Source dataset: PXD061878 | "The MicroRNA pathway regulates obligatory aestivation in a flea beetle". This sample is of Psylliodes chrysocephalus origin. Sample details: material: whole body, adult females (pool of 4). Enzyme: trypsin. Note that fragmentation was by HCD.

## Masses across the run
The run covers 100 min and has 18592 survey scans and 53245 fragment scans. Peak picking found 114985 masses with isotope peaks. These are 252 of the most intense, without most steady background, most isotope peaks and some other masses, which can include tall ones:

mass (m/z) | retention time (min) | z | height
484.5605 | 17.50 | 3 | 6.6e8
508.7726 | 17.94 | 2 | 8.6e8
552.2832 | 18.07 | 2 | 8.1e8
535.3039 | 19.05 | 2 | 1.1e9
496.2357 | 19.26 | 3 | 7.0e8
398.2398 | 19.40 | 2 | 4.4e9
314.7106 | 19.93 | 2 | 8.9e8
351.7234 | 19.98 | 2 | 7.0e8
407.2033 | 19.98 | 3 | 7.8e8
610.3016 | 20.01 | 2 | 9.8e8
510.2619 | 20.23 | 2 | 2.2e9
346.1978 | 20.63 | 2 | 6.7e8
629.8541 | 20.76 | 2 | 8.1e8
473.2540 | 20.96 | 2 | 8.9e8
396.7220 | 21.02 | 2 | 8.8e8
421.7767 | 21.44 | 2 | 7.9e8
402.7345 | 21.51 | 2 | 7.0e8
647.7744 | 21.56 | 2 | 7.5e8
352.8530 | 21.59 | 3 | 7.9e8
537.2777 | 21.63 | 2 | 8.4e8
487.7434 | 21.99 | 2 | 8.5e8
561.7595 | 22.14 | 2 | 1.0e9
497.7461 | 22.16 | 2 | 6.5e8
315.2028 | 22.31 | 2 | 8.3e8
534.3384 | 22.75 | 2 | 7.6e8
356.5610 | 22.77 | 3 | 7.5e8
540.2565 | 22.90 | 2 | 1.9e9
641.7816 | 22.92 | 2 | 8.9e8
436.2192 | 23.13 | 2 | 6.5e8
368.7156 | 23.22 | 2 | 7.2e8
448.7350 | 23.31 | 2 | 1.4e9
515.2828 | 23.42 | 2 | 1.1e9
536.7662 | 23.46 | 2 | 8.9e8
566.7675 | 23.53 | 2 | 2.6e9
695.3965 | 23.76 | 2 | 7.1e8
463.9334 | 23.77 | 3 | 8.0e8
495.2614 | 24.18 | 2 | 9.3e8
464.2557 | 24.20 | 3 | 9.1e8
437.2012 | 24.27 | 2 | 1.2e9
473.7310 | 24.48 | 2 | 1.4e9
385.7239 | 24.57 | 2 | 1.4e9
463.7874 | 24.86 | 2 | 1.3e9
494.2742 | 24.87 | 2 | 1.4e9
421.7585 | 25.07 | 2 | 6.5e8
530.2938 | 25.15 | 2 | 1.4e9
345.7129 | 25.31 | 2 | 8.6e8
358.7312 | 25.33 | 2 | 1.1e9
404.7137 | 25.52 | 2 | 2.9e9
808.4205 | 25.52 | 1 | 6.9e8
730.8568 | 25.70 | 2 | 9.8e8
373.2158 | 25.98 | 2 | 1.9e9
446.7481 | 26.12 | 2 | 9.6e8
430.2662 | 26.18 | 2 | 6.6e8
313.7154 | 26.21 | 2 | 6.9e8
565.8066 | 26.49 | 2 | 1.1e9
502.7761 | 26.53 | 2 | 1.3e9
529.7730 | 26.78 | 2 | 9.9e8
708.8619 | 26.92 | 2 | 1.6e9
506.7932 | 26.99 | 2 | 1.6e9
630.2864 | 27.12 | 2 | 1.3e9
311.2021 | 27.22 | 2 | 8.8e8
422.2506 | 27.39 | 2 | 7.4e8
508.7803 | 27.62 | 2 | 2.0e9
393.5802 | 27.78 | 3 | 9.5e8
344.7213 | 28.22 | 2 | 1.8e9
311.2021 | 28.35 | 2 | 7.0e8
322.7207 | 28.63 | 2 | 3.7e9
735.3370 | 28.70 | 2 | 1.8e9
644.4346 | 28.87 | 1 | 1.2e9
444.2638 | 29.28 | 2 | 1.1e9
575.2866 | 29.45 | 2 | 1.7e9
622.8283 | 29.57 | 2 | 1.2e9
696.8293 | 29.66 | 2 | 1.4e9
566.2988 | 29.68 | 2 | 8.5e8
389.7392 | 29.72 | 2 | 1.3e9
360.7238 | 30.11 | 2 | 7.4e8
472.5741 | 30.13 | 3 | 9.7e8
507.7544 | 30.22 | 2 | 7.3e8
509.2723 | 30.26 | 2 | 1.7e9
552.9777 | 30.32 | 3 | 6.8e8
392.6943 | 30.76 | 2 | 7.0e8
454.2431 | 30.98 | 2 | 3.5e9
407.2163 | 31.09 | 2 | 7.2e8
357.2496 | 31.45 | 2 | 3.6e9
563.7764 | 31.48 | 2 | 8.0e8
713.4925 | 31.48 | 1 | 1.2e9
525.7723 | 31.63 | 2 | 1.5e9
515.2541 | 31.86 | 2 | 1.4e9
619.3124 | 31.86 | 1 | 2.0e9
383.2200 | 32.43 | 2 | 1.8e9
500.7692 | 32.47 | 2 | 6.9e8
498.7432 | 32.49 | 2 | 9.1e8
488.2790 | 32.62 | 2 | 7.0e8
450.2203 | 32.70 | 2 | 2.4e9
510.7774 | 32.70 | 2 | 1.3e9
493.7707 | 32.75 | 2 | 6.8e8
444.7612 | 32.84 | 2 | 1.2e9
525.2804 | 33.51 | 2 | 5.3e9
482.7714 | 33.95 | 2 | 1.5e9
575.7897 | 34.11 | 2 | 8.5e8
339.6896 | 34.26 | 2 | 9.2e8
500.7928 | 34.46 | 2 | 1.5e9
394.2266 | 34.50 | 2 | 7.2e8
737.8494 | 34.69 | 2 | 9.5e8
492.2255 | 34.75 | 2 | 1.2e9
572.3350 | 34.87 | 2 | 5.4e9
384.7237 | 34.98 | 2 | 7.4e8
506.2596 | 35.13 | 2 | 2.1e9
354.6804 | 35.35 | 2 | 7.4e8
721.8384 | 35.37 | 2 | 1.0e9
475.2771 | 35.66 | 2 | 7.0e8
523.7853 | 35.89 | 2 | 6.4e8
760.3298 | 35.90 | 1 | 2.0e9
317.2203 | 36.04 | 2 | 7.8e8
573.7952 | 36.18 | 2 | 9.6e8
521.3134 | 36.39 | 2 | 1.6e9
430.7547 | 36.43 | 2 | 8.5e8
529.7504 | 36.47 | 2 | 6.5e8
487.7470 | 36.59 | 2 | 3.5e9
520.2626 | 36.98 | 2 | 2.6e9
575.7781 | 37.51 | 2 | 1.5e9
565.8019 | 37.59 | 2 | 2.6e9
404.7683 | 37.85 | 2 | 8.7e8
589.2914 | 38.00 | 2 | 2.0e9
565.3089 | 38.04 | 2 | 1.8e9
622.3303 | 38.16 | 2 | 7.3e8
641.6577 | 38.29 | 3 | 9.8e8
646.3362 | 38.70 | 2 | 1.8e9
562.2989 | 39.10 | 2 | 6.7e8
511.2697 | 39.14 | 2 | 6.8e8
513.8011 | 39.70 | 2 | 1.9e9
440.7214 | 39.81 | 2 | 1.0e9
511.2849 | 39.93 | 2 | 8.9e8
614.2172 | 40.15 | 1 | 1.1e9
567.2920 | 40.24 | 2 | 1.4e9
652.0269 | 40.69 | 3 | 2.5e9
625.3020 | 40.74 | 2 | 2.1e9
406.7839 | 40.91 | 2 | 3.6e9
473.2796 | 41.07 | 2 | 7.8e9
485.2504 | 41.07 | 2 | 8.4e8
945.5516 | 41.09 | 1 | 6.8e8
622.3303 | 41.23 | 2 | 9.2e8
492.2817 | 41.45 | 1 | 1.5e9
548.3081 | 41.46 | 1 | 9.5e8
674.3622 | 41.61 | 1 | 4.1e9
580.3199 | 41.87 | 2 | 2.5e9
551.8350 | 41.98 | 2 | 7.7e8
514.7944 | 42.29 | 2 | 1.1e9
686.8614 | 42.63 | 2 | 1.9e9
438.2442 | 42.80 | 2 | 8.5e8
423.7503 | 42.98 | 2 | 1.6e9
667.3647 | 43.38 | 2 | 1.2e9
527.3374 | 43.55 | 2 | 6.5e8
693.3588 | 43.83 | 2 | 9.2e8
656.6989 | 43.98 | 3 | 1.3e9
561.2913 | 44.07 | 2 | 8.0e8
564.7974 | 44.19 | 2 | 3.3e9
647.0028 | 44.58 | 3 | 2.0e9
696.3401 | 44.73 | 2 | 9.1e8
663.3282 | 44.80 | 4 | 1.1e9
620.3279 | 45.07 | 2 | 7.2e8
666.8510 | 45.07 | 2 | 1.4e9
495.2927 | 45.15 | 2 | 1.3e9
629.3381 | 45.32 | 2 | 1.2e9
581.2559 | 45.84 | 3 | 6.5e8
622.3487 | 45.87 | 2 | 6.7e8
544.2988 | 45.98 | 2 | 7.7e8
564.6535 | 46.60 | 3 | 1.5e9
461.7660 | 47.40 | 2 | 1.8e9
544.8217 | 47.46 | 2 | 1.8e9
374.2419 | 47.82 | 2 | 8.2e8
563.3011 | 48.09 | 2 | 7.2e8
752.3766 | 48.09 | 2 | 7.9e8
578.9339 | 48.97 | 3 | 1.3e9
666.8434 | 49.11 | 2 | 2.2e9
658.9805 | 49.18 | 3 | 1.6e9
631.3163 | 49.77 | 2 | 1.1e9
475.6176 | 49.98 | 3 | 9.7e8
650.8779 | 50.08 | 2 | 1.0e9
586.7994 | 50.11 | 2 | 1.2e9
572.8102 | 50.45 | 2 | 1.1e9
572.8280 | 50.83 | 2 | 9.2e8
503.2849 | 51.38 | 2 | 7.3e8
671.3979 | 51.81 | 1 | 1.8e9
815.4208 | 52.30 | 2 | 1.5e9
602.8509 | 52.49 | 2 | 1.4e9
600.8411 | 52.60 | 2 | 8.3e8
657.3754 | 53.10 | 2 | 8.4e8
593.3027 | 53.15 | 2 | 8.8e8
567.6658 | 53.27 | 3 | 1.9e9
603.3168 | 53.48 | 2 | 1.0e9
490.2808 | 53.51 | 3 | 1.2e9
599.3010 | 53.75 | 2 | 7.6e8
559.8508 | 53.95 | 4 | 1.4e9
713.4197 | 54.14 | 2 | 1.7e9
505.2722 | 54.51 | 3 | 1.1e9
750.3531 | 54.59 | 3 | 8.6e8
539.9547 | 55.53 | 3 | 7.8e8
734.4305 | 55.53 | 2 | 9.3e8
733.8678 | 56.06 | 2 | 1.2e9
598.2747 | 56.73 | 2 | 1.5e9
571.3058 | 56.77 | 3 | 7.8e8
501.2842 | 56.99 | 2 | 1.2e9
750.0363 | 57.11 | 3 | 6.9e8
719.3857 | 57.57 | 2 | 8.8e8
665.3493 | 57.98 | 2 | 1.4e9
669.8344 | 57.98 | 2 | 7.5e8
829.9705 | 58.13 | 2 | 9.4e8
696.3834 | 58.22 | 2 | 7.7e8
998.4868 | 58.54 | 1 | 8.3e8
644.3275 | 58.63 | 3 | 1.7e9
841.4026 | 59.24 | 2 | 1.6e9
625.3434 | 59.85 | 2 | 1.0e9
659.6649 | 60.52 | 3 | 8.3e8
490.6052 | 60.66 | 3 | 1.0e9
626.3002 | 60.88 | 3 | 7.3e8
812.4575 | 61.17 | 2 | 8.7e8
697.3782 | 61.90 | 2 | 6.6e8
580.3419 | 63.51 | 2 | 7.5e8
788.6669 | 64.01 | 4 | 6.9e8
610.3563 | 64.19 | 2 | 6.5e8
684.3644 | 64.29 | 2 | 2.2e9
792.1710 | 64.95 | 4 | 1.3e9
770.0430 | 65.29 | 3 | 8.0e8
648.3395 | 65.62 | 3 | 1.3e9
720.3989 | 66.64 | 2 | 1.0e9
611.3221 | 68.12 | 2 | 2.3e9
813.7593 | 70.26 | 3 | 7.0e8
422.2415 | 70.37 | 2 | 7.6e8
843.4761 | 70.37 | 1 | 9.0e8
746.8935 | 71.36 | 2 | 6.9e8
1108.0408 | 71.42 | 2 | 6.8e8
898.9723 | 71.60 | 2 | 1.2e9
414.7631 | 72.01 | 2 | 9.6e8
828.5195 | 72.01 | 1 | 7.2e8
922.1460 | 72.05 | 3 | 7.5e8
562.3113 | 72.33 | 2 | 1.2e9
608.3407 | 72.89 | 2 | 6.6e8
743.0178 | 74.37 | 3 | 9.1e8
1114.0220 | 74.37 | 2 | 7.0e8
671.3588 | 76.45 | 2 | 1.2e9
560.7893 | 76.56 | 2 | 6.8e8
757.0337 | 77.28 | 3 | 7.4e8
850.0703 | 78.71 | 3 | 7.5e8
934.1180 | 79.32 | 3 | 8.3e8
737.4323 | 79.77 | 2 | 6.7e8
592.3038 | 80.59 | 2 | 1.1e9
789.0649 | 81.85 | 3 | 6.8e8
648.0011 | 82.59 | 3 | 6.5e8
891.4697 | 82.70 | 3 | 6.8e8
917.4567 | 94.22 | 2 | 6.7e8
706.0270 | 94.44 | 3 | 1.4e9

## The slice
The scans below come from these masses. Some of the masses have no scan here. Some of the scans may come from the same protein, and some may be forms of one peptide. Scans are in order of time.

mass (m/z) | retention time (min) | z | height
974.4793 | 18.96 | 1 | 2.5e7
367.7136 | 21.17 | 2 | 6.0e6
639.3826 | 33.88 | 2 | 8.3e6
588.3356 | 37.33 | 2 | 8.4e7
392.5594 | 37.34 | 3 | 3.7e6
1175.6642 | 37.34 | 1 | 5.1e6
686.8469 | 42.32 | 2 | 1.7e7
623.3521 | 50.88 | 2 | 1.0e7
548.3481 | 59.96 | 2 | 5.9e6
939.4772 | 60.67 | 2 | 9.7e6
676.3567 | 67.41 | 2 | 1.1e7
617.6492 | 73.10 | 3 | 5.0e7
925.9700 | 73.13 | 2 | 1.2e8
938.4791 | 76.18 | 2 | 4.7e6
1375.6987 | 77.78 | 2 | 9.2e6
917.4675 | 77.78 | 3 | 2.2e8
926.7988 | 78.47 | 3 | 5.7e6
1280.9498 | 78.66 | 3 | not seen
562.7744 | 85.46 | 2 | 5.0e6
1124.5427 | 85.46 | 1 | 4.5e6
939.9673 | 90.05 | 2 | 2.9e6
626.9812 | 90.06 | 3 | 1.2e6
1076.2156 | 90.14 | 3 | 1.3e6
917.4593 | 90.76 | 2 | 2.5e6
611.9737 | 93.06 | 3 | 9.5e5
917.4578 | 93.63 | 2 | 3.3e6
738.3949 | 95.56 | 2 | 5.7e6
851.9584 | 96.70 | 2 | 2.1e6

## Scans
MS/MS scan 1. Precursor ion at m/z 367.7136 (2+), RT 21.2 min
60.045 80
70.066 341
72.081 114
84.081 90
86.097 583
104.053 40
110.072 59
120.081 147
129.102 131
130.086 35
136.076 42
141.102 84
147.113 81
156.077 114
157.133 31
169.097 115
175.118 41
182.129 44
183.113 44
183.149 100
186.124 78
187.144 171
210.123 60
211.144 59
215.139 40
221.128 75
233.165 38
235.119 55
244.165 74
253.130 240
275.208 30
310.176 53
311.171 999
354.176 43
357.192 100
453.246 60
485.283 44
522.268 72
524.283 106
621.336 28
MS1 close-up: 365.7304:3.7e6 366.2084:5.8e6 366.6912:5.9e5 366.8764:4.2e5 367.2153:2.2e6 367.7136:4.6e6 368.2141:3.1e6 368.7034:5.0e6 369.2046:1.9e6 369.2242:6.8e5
Peak identities: y1 = 156.077, y2 = 253.130, y3 = 354.176, y4 = 453.246, y5 = 524.283, y6 = 621.336, y6(2+) = 311.171, b2 = 211.144, y2-H2O = 235.119, a2 = 183.149, internal PA-CO = 141.102, internal PA = 169.097, P immonium = 70.066, V immonium = 72.081, L/I immonium = 86.097, H immonium = 110.072
Interpretation: LPAVTPH - 0.99
Source protein: AAA+ ATPase domain-containing protein (PSYICH_LOCUS3069, A0A9P0GA44)

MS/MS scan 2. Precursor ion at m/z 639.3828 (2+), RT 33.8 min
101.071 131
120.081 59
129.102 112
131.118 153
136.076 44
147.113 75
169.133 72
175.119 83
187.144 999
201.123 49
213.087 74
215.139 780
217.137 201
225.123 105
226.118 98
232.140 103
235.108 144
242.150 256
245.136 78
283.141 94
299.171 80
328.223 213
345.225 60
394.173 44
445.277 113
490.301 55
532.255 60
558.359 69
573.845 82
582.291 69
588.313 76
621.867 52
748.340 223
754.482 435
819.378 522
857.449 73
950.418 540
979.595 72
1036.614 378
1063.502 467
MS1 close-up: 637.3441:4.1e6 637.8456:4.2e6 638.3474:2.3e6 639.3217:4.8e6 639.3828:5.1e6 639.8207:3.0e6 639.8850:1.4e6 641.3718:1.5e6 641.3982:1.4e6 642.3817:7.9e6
Peak identities: y1 = 147.113, y4 = 445.277, y5 = 558.359, y7 = 754.482, y9 = 979.595, y9(2+) = 490.301, y10 = 1036.614, b2 = 242.150, b3 = 299.171, y1-H2O = 129.102, b2-NH3 = 225.123, internal QGP = 283.141, Q immonium = 101.071
Interpretation: IQGPQPVIGQIK - 0.99
Source protein: Mitochondrial 2-oxodicarboxylate carrier (PSYICH_LOCUS5213, A0A9P0GAP9)
Another precursor seems to contribute: TIIMAC(+57.02)NEIGR/2 at m/z 639.32, with y1 = 175.119, b2 = 215.139, y2 = 232.140, b3 = 328.223, y3 = 345.225, y5 = 588.313, y6 = 748.340, y7 = 819.378, y8 = 950.418, y9 = 1063.502

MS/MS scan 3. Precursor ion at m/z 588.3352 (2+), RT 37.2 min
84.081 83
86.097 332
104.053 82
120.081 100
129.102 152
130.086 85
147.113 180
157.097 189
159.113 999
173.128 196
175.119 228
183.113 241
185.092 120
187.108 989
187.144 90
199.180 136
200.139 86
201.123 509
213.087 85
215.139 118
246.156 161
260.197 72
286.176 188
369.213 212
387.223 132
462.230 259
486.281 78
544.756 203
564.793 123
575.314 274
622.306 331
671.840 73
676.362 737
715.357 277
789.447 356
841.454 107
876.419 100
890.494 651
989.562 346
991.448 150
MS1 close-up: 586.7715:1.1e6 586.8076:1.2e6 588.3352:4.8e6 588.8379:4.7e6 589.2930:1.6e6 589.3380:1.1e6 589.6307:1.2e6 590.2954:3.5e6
Peak identities: y1 = 175.119, y2 = 246.156, y4 = 462.230, y5 = 575.314, y6 = 676.362, y7 = 789.447, y8 = 890.494, y9 = 989.562, b2 = 187.108, b3 = 286.176, b4 = 387.223, y9-H2O(2+) = 486.281, b4-H2O = 369.213, a2 = 159.113, internal VT-CO = 173.128, internal VT-H2O = 183.113, internal TL-CO = 187.144, internal VT = 201.123, internal TL = 215.139, L/I immonium = 86.097
Interpretation: SVVTLTISEAR - 0.99
Source protein: Ig-like domain-containing protein (PSYICH_LOCUS10778, A0A9P0GGZ8)

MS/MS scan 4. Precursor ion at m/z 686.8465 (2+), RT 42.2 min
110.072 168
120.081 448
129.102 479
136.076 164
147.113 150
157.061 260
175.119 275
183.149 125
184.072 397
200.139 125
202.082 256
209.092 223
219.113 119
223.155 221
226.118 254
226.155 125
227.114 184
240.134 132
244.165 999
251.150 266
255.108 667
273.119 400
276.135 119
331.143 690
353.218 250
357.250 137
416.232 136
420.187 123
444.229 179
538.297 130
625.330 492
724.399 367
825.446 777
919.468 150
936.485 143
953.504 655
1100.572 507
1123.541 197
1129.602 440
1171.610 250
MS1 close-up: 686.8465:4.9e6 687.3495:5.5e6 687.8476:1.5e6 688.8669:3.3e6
Peak identities: y1 = 175.119, y4 = 538.297, y5 = 625.330, y6 = 724.399, y7 = 825.446, y8 = 953.504, y9 = 1100.572, y10 = 1171.610, b2 = 202.082, b3 = 273.119, b4 = 420.187, y8-NH3 = 936.485, b2-H2O = 184.072, b3-H2O = 255.108, internal AF = 219.113, internal FQ = 276.135, F immonium = 120.081, Y immonium = 136.076
Interpretation: (+57.02)-GSAFQTVSSLYR - 0.70 or none of these - 0.30
Source protein: Myosin motor domain-containing protein (PSYICH_LOCUS1747, A0A9P0CIC5), if the peptide is right

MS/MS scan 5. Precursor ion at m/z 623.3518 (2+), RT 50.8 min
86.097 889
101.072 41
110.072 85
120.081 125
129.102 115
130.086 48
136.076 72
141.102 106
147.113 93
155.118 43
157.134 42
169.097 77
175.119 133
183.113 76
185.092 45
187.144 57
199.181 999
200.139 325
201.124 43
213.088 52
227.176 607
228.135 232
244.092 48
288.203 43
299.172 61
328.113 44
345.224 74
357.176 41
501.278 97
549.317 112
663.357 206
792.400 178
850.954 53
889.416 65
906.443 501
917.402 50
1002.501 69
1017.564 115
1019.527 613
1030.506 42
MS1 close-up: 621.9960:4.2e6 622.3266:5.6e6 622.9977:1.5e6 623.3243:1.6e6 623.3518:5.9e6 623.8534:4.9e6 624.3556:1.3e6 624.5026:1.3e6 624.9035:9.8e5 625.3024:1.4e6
Peak identities: y1 = 175.119, y2 = 288.203, y3 = 345.224, y5 = 549.317, y6 = 663.357, y7 = 792.400, y8 = 906.443, y9 = 1019.527, b2 = 227.176, y8-NH3 = 889.416, y9-NH3 = 1002.501, a2 = 199.181, internal IN-CO = 200.139, internal IN = 228.135, internal NE = 244.092, internal INE = 357.176, L/I immonium = 86.097, F immonium = 120.081
Interpretation: LIINENGFGLR - 0.99
Source protein: Mitochondrial 2-oxodicarboxylate carrier (PSYICH_LOCUS5213, A0A9P0GAP9)

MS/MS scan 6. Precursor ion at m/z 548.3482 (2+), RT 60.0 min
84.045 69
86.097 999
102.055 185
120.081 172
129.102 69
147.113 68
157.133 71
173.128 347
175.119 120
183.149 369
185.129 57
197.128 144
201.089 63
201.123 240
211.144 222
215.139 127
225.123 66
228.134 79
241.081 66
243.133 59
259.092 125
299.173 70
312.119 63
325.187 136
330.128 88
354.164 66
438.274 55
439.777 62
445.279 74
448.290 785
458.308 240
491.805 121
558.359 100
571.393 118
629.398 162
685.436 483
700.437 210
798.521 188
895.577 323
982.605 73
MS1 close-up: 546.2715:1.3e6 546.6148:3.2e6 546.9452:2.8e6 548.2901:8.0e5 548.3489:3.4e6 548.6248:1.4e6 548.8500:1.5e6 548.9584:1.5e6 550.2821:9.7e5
Peak identities: y1 = 175.119, y4 = 458.308, y5 = 571.393, y6 = 685.436, y7 = 798.521, y8 = 895.577, y8(2+) = 448.290, y9 = 982.605, y9(2+) = 491.805, b2 = 201.123, y8-NH3(2+) = 439.777, a2 = 173.128, internal PL-CO = 183.149, internal PL = 211.144, internal LN = 228.134, internal PLN = 325.187, internal PLNL = 438.274, L/I immonium = 86.097
Interpretation: ISPLNLGLLR - 0.99
Source protein: Uncharacterized protein (PSYICH_LOCUS1829, A0A9P0CFR6)

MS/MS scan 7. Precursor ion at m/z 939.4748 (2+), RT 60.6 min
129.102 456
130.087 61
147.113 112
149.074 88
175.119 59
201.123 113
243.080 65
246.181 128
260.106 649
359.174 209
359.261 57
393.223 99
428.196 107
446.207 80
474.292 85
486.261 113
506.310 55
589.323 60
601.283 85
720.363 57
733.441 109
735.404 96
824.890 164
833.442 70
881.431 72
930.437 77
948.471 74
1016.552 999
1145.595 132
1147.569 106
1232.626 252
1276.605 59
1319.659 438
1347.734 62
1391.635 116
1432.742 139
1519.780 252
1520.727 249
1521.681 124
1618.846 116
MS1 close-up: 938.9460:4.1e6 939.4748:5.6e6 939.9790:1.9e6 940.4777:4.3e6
Peak identities: y1 = 175.119, y3 = 393.223, y4 = 506.310, y7 = 733.441, y10 = 1016.552, y11 = 1145.595, y12 = 1232.626, y13 = 1319.659, y14 = 1432.742, y15 = 1519.780, y16 = 1618.846, b2 = 260.106, b3 = 359.174, b4 = 446.207, b2-NH3 = 243.080, b4-H2O = 428.196, internal SL = 201.123
Interpretation: MQVSLSSEPGEGGIIAFR - 0.99
Source protein: Translocon-associated protein subunit beta (PSYICH_LOCUS4429, A0A9P0G7V7)
Another precursor seems to contribute: DLKEDEAQDLMDDIVK/2 at m/z 938.95, with y1 = 147.113, y2 = 246.181, y4 = 474.292, y5 = 589.323, b5 = 601.283, y6 = 720.363, y7 = 833.442, y8 = 948.471, y10 = 1147.569, y11 = 1276.605, y12 = 1391.635

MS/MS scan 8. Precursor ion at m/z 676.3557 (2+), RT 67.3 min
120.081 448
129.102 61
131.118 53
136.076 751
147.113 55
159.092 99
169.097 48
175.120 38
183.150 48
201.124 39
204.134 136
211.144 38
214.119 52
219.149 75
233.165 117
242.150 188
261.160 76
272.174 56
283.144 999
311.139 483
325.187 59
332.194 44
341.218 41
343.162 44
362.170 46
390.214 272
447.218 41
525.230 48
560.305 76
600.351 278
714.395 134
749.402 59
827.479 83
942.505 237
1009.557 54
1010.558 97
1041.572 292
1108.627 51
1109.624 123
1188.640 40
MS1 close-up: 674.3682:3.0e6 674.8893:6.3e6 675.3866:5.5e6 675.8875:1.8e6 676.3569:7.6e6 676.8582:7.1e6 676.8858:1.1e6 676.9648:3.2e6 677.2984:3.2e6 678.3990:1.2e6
Peak identities: y1 = 147.113, y2 = 204.134, y3 = 390.214, y5 = 600.351, y6 = 714.395, y7 = 827.479, y8 = 942.505, y9 = 1041.572, y10 = 1188.640, b2 = 311.139, b4 = 525.230, y1-H2O = 129.102, a2 = 283.144, internal PI-CO = 183.150, internal PI = 211.144, internal INP = 325.187, internal DIN = 343.162, internal FVD = 362.170, F immonium = 120.081, Y immonium = 136.076, W immonium = 159.092
Interpretation: YFVDINPIWGK - 0.99
Source protein: Mitochondrial-processing peptidase subunit alpha (PSYICH_LOCUS11968, A0A9P0D623)

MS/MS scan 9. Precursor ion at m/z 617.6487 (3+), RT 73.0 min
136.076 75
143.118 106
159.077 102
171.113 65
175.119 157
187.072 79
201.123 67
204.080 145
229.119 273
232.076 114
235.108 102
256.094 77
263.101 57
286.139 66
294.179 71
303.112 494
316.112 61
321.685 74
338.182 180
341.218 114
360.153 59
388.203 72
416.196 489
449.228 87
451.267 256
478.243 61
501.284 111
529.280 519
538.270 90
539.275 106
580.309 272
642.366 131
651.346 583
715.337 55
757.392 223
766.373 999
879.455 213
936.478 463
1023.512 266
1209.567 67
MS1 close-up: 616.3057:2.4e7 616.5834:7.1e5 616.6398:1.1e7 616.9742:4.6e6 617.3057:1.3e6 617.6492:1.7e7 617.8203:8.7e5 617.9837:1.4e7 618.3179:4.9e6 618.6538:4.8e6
Peak identities: y1 = 175.119, y2 = 338.182, y3 = 451.267, y4 = 580.309, y5 = 651.346, y6 = 766.373, y7 = 879.455, y8 = 936.478, y9 = 1023.512, y11 = 1209.567, b2 = 232.076, b3 = 303.112, b4 = 416.196, b5 = 529.280, b6 = 642.366, b7 = 757.392, a2 = 204.080, a4 = 388.203, a5 = 501.284, internal GL-CO = 143.118, internal AS = 159.077, internal GL = 171.113, internal DA = 187.072, internal LD-CO = 201.123, internal LD = 229.119, internal GLD = 286.139, internal DAE = 316.112, Y immonium = 136.076
Interpretation: C(+57.02)AALILDASGLDAELYR - 0.99
Source protein: Myosin motor domain-containing protein (PSYICH_LOCUS1747, A0A9P0CIC5)

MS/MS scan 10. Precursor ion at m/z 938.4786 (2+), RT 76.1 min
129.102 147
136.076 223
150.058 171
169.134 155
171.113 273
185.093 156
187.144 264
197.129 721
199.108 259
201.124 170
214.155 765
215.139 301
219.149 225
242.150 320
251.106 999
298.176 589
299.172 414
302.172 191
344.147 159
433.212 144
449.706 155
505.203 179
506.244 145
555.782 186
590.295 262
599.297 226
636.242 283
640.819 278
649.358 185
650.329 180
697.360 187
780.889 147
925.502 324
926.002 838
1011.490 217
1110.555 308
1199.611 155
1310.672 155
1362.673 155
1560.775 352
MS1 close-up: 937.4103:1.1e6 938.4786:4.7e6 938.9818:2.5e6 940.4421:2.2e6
Peak identities: y1 = 150.058, y2 = 251.106, y11 = 1199.611, y12 = 1362.673, y14 = 1560.775, y14(2+) = 780.889, b2 = 215.139, y4-H2O = 433.212, b2-H2O = 197.129, b3-H2O = 298.176, a2 = 187.144, internal SLT = 302.172, Y immonium = 136.076
Interpretation: LTTPTYGDLNHLVSLTM - 0.90
Source protein: Tubulin beta chain (PSYICH_LOCUS1846, A0A9P0G355)

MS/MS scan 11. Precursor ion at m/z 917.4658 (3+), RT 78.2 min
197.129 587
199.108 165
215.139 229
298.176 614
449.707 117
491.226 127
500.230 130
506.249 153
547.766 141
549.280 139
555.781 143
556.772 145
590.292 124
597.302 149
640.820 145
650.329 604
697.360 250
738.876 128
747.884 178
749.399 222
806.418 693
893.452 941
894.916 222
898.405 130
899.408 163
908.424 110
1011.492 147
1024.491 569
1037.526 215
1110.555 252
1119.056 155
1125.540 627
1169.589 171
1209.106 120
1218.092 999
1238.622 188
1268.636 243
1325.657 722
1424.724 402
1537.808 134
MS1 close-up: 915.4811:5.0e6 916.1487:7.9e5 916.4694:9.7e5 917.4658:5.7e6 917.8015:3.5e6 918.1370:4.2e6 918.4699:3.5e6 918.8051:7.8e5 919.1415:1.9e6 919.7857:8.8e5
Compared with scan 10, this peptide measures about 874.43 Da heavier. Shared peaks include that scan's b2. Moved by the same mass: scan 10's y1 to 1024.491 (y9 here), y2 to 1125.540 (y10 here).
Peak identities: y4 = 549.280, y5 = 650.329, y6 = 749.399, y7 = 806.418, y8 = 893.452, y9 = 1024.491, y10 = 1125.540, y11 = 1238.622, y12 = 1325.657, y13 = 1424.724, y14 = 1537.808, y19(2+) = 1037.526, y20(2+) = 1119.056, y21(2+) = 1169.589, y23(2+) = 1268.636, b2 = 215.139, y22-H2O(2+) = 1209.106, b2-H2O = 197.129, b3-H2O = 298.176, b14-H2O(2+) = 747.884, internal TP = 199.108
Interpretation: LTTPTYGDLNHLVSLTMSGVTTC(+57.02)LR - 0.99
Source protein: Tubulin beta chain (PSYICH_LOCUS1846, A0A9P0G355)

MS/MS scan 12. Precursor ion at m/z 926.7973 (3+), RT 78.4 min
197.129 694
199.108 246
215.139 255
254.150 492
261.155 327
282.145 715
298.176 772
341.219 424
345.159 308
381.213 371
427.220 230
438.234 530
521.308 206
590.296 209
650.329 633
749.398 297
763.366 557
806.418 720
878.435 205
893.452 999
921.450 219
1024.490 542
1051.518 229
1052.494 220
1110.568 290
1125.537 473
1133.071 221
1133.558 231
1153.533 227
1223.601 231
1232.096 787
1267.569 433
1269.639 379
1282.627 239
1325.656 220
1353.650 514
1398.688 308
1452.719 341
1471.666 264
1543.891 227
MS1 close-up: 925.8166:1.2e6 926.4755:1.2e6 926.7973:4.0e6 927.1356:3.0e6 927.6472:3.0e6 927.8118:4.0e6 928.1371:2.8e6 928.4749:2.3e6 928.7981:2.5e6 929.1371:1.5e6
Against scan 11, this peptide measures about 27.99 Da heavier. The peaks in common include scan 11's b2, y5, y6, y7, y8, y9 and y10. Moved by the same mass, divided by the ion's charge: scan 11's y12 to 1353.650, y13 to 1452.719, y19(2+) to 1051.518, y23(2+) to 1282.627.
Peak identities: y5 = 650.329, y6 = 749.398, y7 = 806.418, y8 = 893.452, y9 = 1024.490, y10 = 1125.537, y12 = 1353.650, y13 = 1452.719, y19(2+) = 1051.518, y22(2+) = 1232.096, y23(2+) = 1282.627, b2 = 215.139, y22-NH3(2+) = 1223.601, b2-H2O = 197.129, b3-H2O = 298.176, internal TP = 199.108
Interpretation: LTTPTYGDLNHLVS(+27.99)LTMSGVTTC(+57.02)LR - 0.80 or LTTPTYGDLNHLVSLT(+27.99)MSGVTTC(+57.02)LR - 0.10 or none of these - 0.10
The peaks do not settle the modification site.
Source protein: Tubulin beta chain (PSYICH_LOCUS1846, A0A9P0G355)

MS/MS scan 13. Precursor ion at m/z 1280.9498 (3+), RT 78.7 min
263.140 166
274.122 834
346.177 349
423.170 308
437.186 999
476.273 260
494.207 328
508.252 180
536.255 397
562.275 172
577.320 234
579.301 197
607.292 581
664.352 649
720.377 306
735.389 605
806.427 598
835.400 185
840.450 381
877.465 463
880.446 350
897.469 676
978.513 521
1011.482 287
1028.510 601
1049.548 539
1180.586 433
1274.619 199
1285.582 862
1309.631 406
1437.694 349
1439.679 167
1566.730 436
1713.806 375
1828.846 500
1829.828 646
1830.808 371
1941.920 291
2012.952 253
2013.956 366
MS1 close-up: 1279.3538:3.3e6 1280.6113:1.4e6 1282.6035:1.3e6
Peak identities: nothing assigned
Interpretation: unknown

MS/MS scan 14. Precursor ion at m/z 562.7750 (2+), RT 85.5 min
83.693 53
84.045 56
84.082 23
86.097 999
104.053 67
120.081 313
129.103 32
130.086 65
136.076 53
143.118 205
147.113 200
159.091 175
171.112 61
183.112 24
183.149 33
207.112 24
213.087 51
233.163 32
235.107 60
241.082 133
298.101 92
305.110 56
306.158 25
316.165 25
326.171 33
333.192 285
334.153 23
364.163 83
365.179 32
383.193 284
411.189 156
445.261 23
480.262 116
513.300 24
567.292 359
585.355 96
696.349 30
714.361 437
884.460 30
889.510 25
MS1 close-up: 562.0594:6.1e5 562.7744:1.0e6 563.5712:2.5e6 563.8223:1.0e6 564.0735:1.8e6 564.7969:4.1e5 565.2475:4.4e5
Peak identities: y1 = 147.113, y2 = 333.192, y3 = 480.262, y4 = 567.292, y5 = 714.361, y7 = 884.460, b2 = 241.082, b3 = 298.101, b4 = 411.189, y1-H2O = 129.103, y1-NH3 = 130.086, y2-NH3 = 316.165, y5-H2O = 696.349, a1 = 84.045, a2 = 213.087, a4 = 383.193, internal GL-CO = 143.118, internal GL = 171.112, internal FS-CO = 207.112, internal FS = 235.107, internal FW-CO = 306.158, internal FW = 334.153, K-NH3 immonium = 84.082, L/I immonium = 86.097, F immonium = 120.081, W immonium = 159.091
Interpretation: (-17.03)-QEGLFSFWK - 0.99
Source protein: Mitochondrial 2-oxodicarboxylate carrier (PSYICH_LOCUS5213, A0A9P0GAP9)

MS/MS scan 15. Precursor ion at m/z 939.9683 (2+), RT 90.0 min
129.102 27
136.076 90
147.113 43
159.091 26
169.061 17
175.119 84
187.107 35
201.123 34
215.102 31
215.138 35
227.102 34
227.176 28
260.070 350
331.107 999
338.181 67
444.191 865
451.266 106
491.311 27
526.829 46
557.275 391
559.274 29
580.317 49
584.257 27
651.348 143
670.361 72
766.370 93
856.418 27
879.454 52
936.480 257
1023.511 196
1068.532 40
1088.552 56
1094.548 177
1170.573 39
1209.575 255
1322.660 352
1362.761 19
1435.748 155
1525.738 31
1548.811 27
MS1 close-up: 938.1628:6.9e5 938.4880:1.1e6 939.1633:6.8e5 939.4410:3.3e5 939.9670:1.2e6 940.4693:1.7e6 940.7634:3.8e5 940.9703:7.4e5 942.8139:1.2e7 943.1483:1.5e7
Relative to scan 9, this peptide measures about 28.00 Da heavier. Shared peaks include scan 9's y2, y3, y5, y6, y7, y8, y9 and y11. Shifted by that mass: that scan's b2 to 260.070, b3 to 331.107, b4 to 444.191, b5 to 557.275, b6 to 670.361.
Peak identities: y1 = 175.119, y2 = 338.181, y3 = 451.266, y5 = 651.348, y6 = 766.370, y7 = 879.454, y8 = 936.480, y9 = 1023.511, y10 = 1094.548, y11 = 1209.575, y12 = 1322.660, y13 = 1435.748, y14 = 1548.811, b2 = 260.070, b3 = 331.107, b4 = 444.191, b5 = 557.275, b6 = 670.361, b8 = 856.418, internal LI = 227.176, Y immonium = 136.076
Interpretation: (+27.99)-C(+57.02)AALILDASGLDAELYR - 0.90
Source protein: Myosin motor domain-containing protein (PSYICH_LOCUS1747, A0A9P0CIC5)

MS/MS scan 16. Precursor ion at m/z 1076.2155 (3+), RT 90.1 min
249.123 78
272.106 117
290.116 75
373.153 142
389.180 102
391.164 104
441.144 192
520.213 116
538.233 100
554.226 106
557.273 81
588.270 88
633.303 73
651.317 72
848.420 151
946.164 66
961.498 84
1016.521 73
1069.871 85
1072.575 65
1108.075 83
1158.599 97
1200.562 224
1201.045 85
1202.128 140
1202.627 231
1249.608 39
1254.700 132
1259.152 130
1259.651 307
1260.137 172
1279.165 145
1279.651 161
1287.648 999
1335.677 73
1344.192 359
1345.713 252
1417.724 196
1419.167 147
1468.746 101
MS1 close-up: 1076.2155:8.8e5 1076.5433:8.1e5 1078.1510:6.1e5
Peak identities: y17(2+) = 1072.575, y18(2+) = 1108.075, y19(2+) = 1158.599, y20(2+) = 1202.128, y21(2+) = 1259.152, y22(2+) = 1287.648, y23(2+) = 1344.192, y24(2+) = 1417.724, b3 = 290.116, b4 = 391.164, b5 = 538.233, b6 = 651.317, y22-NH3(2+) = 1279.165, y23-NH3(2+) = 1335.677, b3-H2O = 272.106, b4-H2O = 373.153, b5-H2O = 520.213, b6-H2O = 633.303, parent-NH3(3+) = 1069.871, internal TF = 249.123, y20(2+)+i = 1202.627, y21(2+)+i = 1259.651
Interpretation: MSATFIGNSTAIQELFKRISEQFTAMFR picked at isotope +2 - 0.90
Source protein: Tubulin beta chain (PSYICH_LOCUS1846, A0A9P0G355)

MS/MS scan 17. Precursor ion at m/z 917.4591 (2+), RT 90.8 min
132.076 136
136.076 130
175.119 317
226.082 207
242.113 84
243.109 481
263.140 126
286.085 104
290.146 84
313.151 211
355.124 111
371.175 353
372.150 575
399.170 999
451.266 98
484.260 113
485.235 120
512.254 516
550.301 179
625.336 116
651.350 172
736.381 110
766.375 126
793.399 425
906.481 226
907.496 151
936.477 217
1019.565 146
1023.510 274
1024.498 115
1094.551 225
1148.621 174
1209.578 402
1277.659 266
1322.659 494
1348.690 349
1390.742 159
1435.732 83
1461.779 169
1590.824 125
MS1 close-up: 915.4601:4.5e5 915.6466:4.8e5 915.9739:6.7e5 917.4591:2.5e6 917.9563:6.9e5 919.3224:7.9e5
Peak identities: y1 = 175.119, y2 = 290.146, y4 = 550.301, y5 = 736.381, y6 = 793.399, y7 = 906.481, y8 = 1019.565, y9 = 1148.621, y10 = 1277.659, y11 = 1348.690, y12 = 1461.779, y13 = 1590.824, b2 = 243.109, b3 = 372.150, b4 = 485.235, b2-NH3 = 226.082, b3-NH3 = 355.124, b9-NH3 = 1023.510
Interpretation: NQELAEELLGWFLDR picked at isotope +1 - 0.90
Source protein: Clathrin heavy chain (PSYICH_LOCUS11920, A0A9P0GDL2)

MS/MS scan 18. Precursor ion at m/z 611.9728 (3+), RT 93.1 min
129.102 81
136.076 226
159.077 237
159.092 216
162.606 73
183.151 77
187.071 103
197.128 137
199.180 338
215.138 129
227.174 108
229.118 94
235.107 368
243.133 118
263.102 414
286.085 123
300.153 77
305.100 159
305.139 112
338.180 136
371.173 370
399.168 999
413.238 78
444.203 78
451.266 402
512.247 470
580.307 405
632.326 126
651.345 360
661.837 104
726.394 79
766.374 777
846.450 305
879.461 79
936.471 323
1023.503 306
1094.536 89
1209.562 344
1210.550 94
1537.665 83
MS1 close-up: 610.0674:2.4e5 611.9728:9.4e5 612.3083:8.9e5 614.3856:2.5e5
Relative to scan 9, this peptide measures about 17.03 Da lighter. The peaks in common include scan 9's y3, y4, y5, y6, y7, y8, y9 and y11. Shifted by that mass: scan 9's b3 to 286.085, b4 to 399.168, b5 to 512.247.
Peak identities: y2 = 338.180, y3 = 451.266, y4 = 580.307, y5 = 651.345, y6 = 766.374, y7 = 879.461, y8 = 936.471, y9 = 1023.503, y10 = 1094.536, y11 = 1209.562, y12(2+) = 661.837, b3 = 286.085, b4 = 399.168, b5 = 512.247, a4 = 371.173, internal AS = 159.077, internal DA = 187.071, internal LI-CO = 199.180, internal EL-CO = 215.138, internal LI = 227.174, internal LD = 229.118, internal EL = 243.133, internal LDA = 300.153, internal ILDA = 413.238, Y immonium = 136.076
Interpretation: C(+39.99)AALILDASGLDAELYR - 0.70 or none of these - 0.30
Source protein: Myosin motor domain-containing protein (PSYICH_LOCUS1747, A0A9P0CIC5), if the peptide is right

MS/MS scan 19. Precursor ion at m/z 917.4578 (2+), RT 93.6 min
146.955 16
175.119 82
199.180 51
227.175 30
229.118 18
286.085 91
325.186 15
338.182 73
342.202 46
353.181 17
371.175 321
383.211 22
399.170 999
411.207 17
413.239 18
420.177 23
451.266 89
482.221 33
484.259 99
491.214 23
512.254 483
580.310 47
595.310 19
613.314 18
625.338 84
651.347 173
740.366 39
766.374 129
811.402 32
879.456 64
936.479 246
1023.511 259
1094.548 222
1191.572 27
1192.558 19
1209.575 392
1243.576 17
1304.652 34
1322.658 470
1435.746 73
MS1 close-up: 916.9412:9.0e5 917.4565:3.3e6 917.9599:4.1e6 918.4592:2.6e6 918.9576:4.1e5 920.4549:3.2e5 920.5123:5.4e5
Against scan 9, this peptide measures about 17.02 Da lighter. Recurring here: that scan's y3, y4, y5, y6, y7, y8, y9 and y11. Shifted by that mass: that scan's b3 to 286.085, b4 to 399.170, b5 to 512.254, b6 to 625.338, b7 to 740.366.
Peak identities: y1 = 175.119, y2 = 338.182, y3 = 451.266, y4 = 580.310, y5 = 651.347, y6 = 766.374, y7 = 879.456, y8 = 936.479, y9 = 1023.511, y10 = 1094.548, y11 = 1209.575, y12 = 1322.658, y13 = 1435.746, b3 = 286.085, b4 = 399.170, b5 = 512.254, b6 = 625.338, b7 = 740.366, b8 = 811.402, y11-H2O = 1191.572, y11-NH3 = 1192.558, y12-H2O = 1304.652, a4 = 371.175, a5 = 484.259, internal LI-CO = 199.180, internal LI = 227.175, internal LD = 229.118, internal ILD = 342.202, internal ILDA = 413.239
Interpretation: C(+39.99)AALILDASGLDAELYR - 0.70 or none of these - 0.30
Source protein: Myosin motor domain-containing protein (PSYICH_LOCUS1747, A0A9P0CIC5), if the peptide is right

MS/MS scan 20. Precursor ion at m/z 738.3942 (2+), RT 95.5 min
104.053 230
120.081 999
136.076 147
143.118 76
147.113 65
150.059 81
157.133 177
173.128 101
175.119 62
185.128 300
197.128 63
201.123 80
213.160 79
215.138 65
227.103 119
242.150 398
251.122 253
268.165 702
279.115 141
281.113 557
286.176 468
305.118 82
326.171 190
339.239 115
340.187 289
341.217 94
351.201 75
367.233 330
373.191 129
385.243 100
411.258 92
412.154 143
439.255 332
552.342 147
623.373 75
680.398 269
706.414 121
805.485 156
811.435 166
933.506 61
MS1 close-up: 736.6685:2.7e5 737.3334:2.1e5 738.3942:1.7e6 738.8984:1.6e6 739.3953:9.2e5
Peak identities: y2 = 281.113, y3 = 412.154, b2 = 185.128, b3 = 286.176, b4 = 385.243, b3-H2O = 268.165, b4-H2O = 367.233, b7-H2O = 706.414, b8-H2O = 805.485, a2 = 157.133, internal TV-CO = 173.128, internal VP = 197.128, internal TV = 201.123, internal LV = 213.160, internal LT = 215.138, internal PE = 227.103, internal LQ = 242.150, internal MF-CO = 251.122, internal MF = 279.115, internal VPE = 326.171, internal PEL = 340.187, internal VLQ = 341.217, internal LQM = 373.191, internal LTVP = 411.258, internal VPEL = 439.255, internal PELVL = 552.342, internal PELVLQ = 680.398, M immonium = 104.053, F immonium = 120.081
Interpretation: ALTVPELVLQMFD - 0.85 or none of these - 0.15
Source protein: a variant or close relative of Tubulin beta chain (PSYICH_LOCUS1846, A0A9P0G355)

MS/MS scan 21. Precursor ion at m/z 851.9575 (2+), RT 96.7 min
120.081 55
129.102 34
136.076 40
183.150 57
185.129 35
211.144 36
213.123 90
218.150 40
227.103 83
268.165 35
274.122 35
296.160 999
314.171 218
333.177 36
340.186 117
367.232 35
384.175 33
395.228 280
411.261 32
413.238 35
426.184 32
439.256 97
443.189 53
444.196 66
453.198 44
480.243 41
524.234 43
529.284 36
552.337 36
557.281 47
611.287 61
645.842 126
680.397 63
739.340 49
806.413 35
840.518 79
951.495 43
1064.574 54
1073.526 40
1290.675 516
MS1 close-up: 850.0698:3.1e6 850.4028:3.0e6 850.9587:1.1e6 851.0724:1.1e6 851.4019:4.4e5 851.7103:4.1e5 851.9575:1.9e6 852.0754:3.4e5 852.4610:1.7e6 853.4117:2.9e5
Peak identities: y2 = 218.150, y3 = 333.177, y4 = 480.243, y5 = 611.287, y6 = 739.340, y8 = 951.495, y9 = 1064.574, y11 = 1290.675, y11(2+) = 645.842, b2 = 213.123, b3 = 314.171, b4 = 413.238, y1-H2O = 129.102, b3-H2O = 296.160, b4-H2O = 395.228, a2 = 185.129, internal PE = 227.103, internal PEL = 340.186, internal LTVP = 411.261, internal VPEL = 439.256, internal PELVL = 552.337, internal PELVLQ = 680.397, F immonium = 120.081
Interpretation: (+27.99)-ALTVPELVLQMFDAK - 0.80 or ALT(+27.99)VPELVLQMFDAK - 0.05 or none of these - 0.15
The peaks do not settle the modification site.
Source protein: a variant or close relative of Tubulin beta chain (PSYICH_LOCUS1846, A0A9P0G355)

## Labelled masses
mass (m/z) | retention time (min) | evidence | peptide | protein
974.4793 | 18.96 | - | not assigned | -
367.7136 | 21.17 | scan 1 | LPAVTPH | AAA+ ATPase domain-containing protein (A0A9P0GA44)
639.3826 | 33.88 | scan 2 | IQGPQPVIGQIK | Mitochondrial 2-oxodicarboxylate carrier (A0A9P0GAP9)
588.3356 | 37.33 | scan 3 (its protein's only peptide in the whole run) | SVVTLTISEAR | Ig-like domain-containing protein (A0A9P0GGZ8) (rests on one peptide)
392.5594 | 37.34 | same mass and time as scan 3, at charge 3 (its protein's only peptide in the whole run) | SVVTLTISEAR | Ig-like domain-containing protein (A0A9P0GGZ8) (rests on one peptide)
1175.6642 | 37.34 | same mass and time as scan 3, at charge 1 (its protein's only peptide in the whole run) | SVVTLTISEAR | Ig-like domain-containing protein (A0A9P0GGZ8) (rests on one peptide)
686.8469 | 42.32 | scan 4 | (+57.02)-GSAFQTVSSLYR (uncertain) | Myosin motor domain-containing protein (A0A9P0CIC5), if the peptide is right
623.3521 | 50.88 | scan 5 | LIINENGFGLR | Mitochondrial 2-oxodicarboxylate carrier (A0A9P0GAP9)
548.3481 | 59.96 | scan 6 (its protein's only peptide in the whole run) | ISPLNLGLLR | Uncharacterized protein (A0A9P0CFR6) (rests on one peptide)
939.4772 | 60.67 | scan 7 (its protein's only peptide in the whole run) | MQVSLSSEPGEGGIIAFR | Translocon-associated protein subunit beta (A0A9P0G7V7) (rests on one peptide)
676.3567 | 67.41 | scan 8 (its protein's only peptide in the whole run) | YFVDINPIWGK | Mitochondrial-processing peptidase subunit alpha (A0A9P0D623) (rests on one peptide)
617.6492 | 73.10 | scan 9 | C(+57.02)AALILDASGLDAELYR | Myosin motor domain-containing protein (A0A9P0CIC5)
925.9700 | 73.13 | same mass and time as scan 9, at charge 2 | C(+57.02)AALILDASGLDAELYR | Myosin motor domain-containing protein (A0A9P0CIC5)
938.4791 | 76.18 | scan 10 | LTTPTYGDLNHLVSLTM | Tubulin beta chain (A0A9P0G355)
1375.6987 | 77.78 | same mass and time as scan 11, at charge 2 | LTTPTYGDLNHLVSLTMSGVTTC(+57.02)LR | Tubulin beta chain (A0A9P0G355)
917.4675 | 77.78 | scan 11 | LTTPTYGDLNHLVSLTMSGVTTC(+57.02)LR | Tubulin beta chain (A0A9P0G355)
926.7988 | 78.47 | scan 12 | LTTPTYGDLNHLVS(+27.99)LTMSGVTTC(+57.02)LR (site uncertain) | Tubulin beta chain (A0A9P0G355)
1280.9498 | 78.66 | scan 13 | not assigned | -
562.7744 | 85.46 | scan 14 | (-17.03)-QEGLFSFWK | Mitochondrial 2-oxodicarboxylate carrier (A0A9P0GAP9)
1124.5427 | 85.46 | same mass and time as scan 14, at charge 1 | (-17.03)-QEGLFSFWK | Mitochondrial 2-oxodicarboxylate carrier (A0A9P0GAP9)
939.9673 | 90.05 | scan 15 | (+27.99)-C(+57.02)AALILDASGLDAELYR | Myosin motor domain-containing protein (A0A9P0CIC5)
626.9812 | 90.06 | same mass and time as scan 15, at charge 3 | (+27.99)-C(+57.02)AALILDASGLDAELYR | Myosin motor domain-containing protein (A0A9P0CIC5)
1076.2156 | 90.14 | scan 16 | MSATFIGNSTAIQELFKRISEQFTAMFR picked at isotope +2 | Tubulin beta chain (A0A9P0G355)
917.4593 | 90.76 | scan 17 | NQELAEELLGWFLDR picked at isotope +1 | Clathrin heavy chain (A0A9P0GDL2)
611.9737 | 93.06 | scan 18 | C(+39.99)AALILDASGLDAELYR (uncertain) | Myosin motor domain-containing protein (A0A9P0CIC5), if the peptide is right
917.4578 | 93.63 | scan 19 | C(+39.99)AALILDASGLDAELYR (uncertain) | Myosin motor domain-containing protein (A0A9P0CIC5), if the peptide is right
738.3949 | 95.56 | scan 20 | ALTVPELVLQMFD | a variant or close relative of Tubulin beta chain (A0A9P0G355)
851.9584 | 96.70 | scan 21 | (+27.99)-ALTVPELVLQMFDAK (site uncertain) | a variant or close relative of Tubulin beta chain (A0A9P0G355)

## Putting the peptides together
- Scans 2, 5 and 14: 3 peptides of Mitochondrial 2-oxodicarboxylate carrier (PSYICH_LOCUS5213, A0A9P0GAP9). These scans cover residues 67-75, 158-168 and 237-248 of its 302 residues.
- Scans 10, 11, 12, 16, 20 and 21: 5 peptides of Tubulin beta chain (PSYICH_LOCUS1846, A0A9P0G355) or of its close relatives.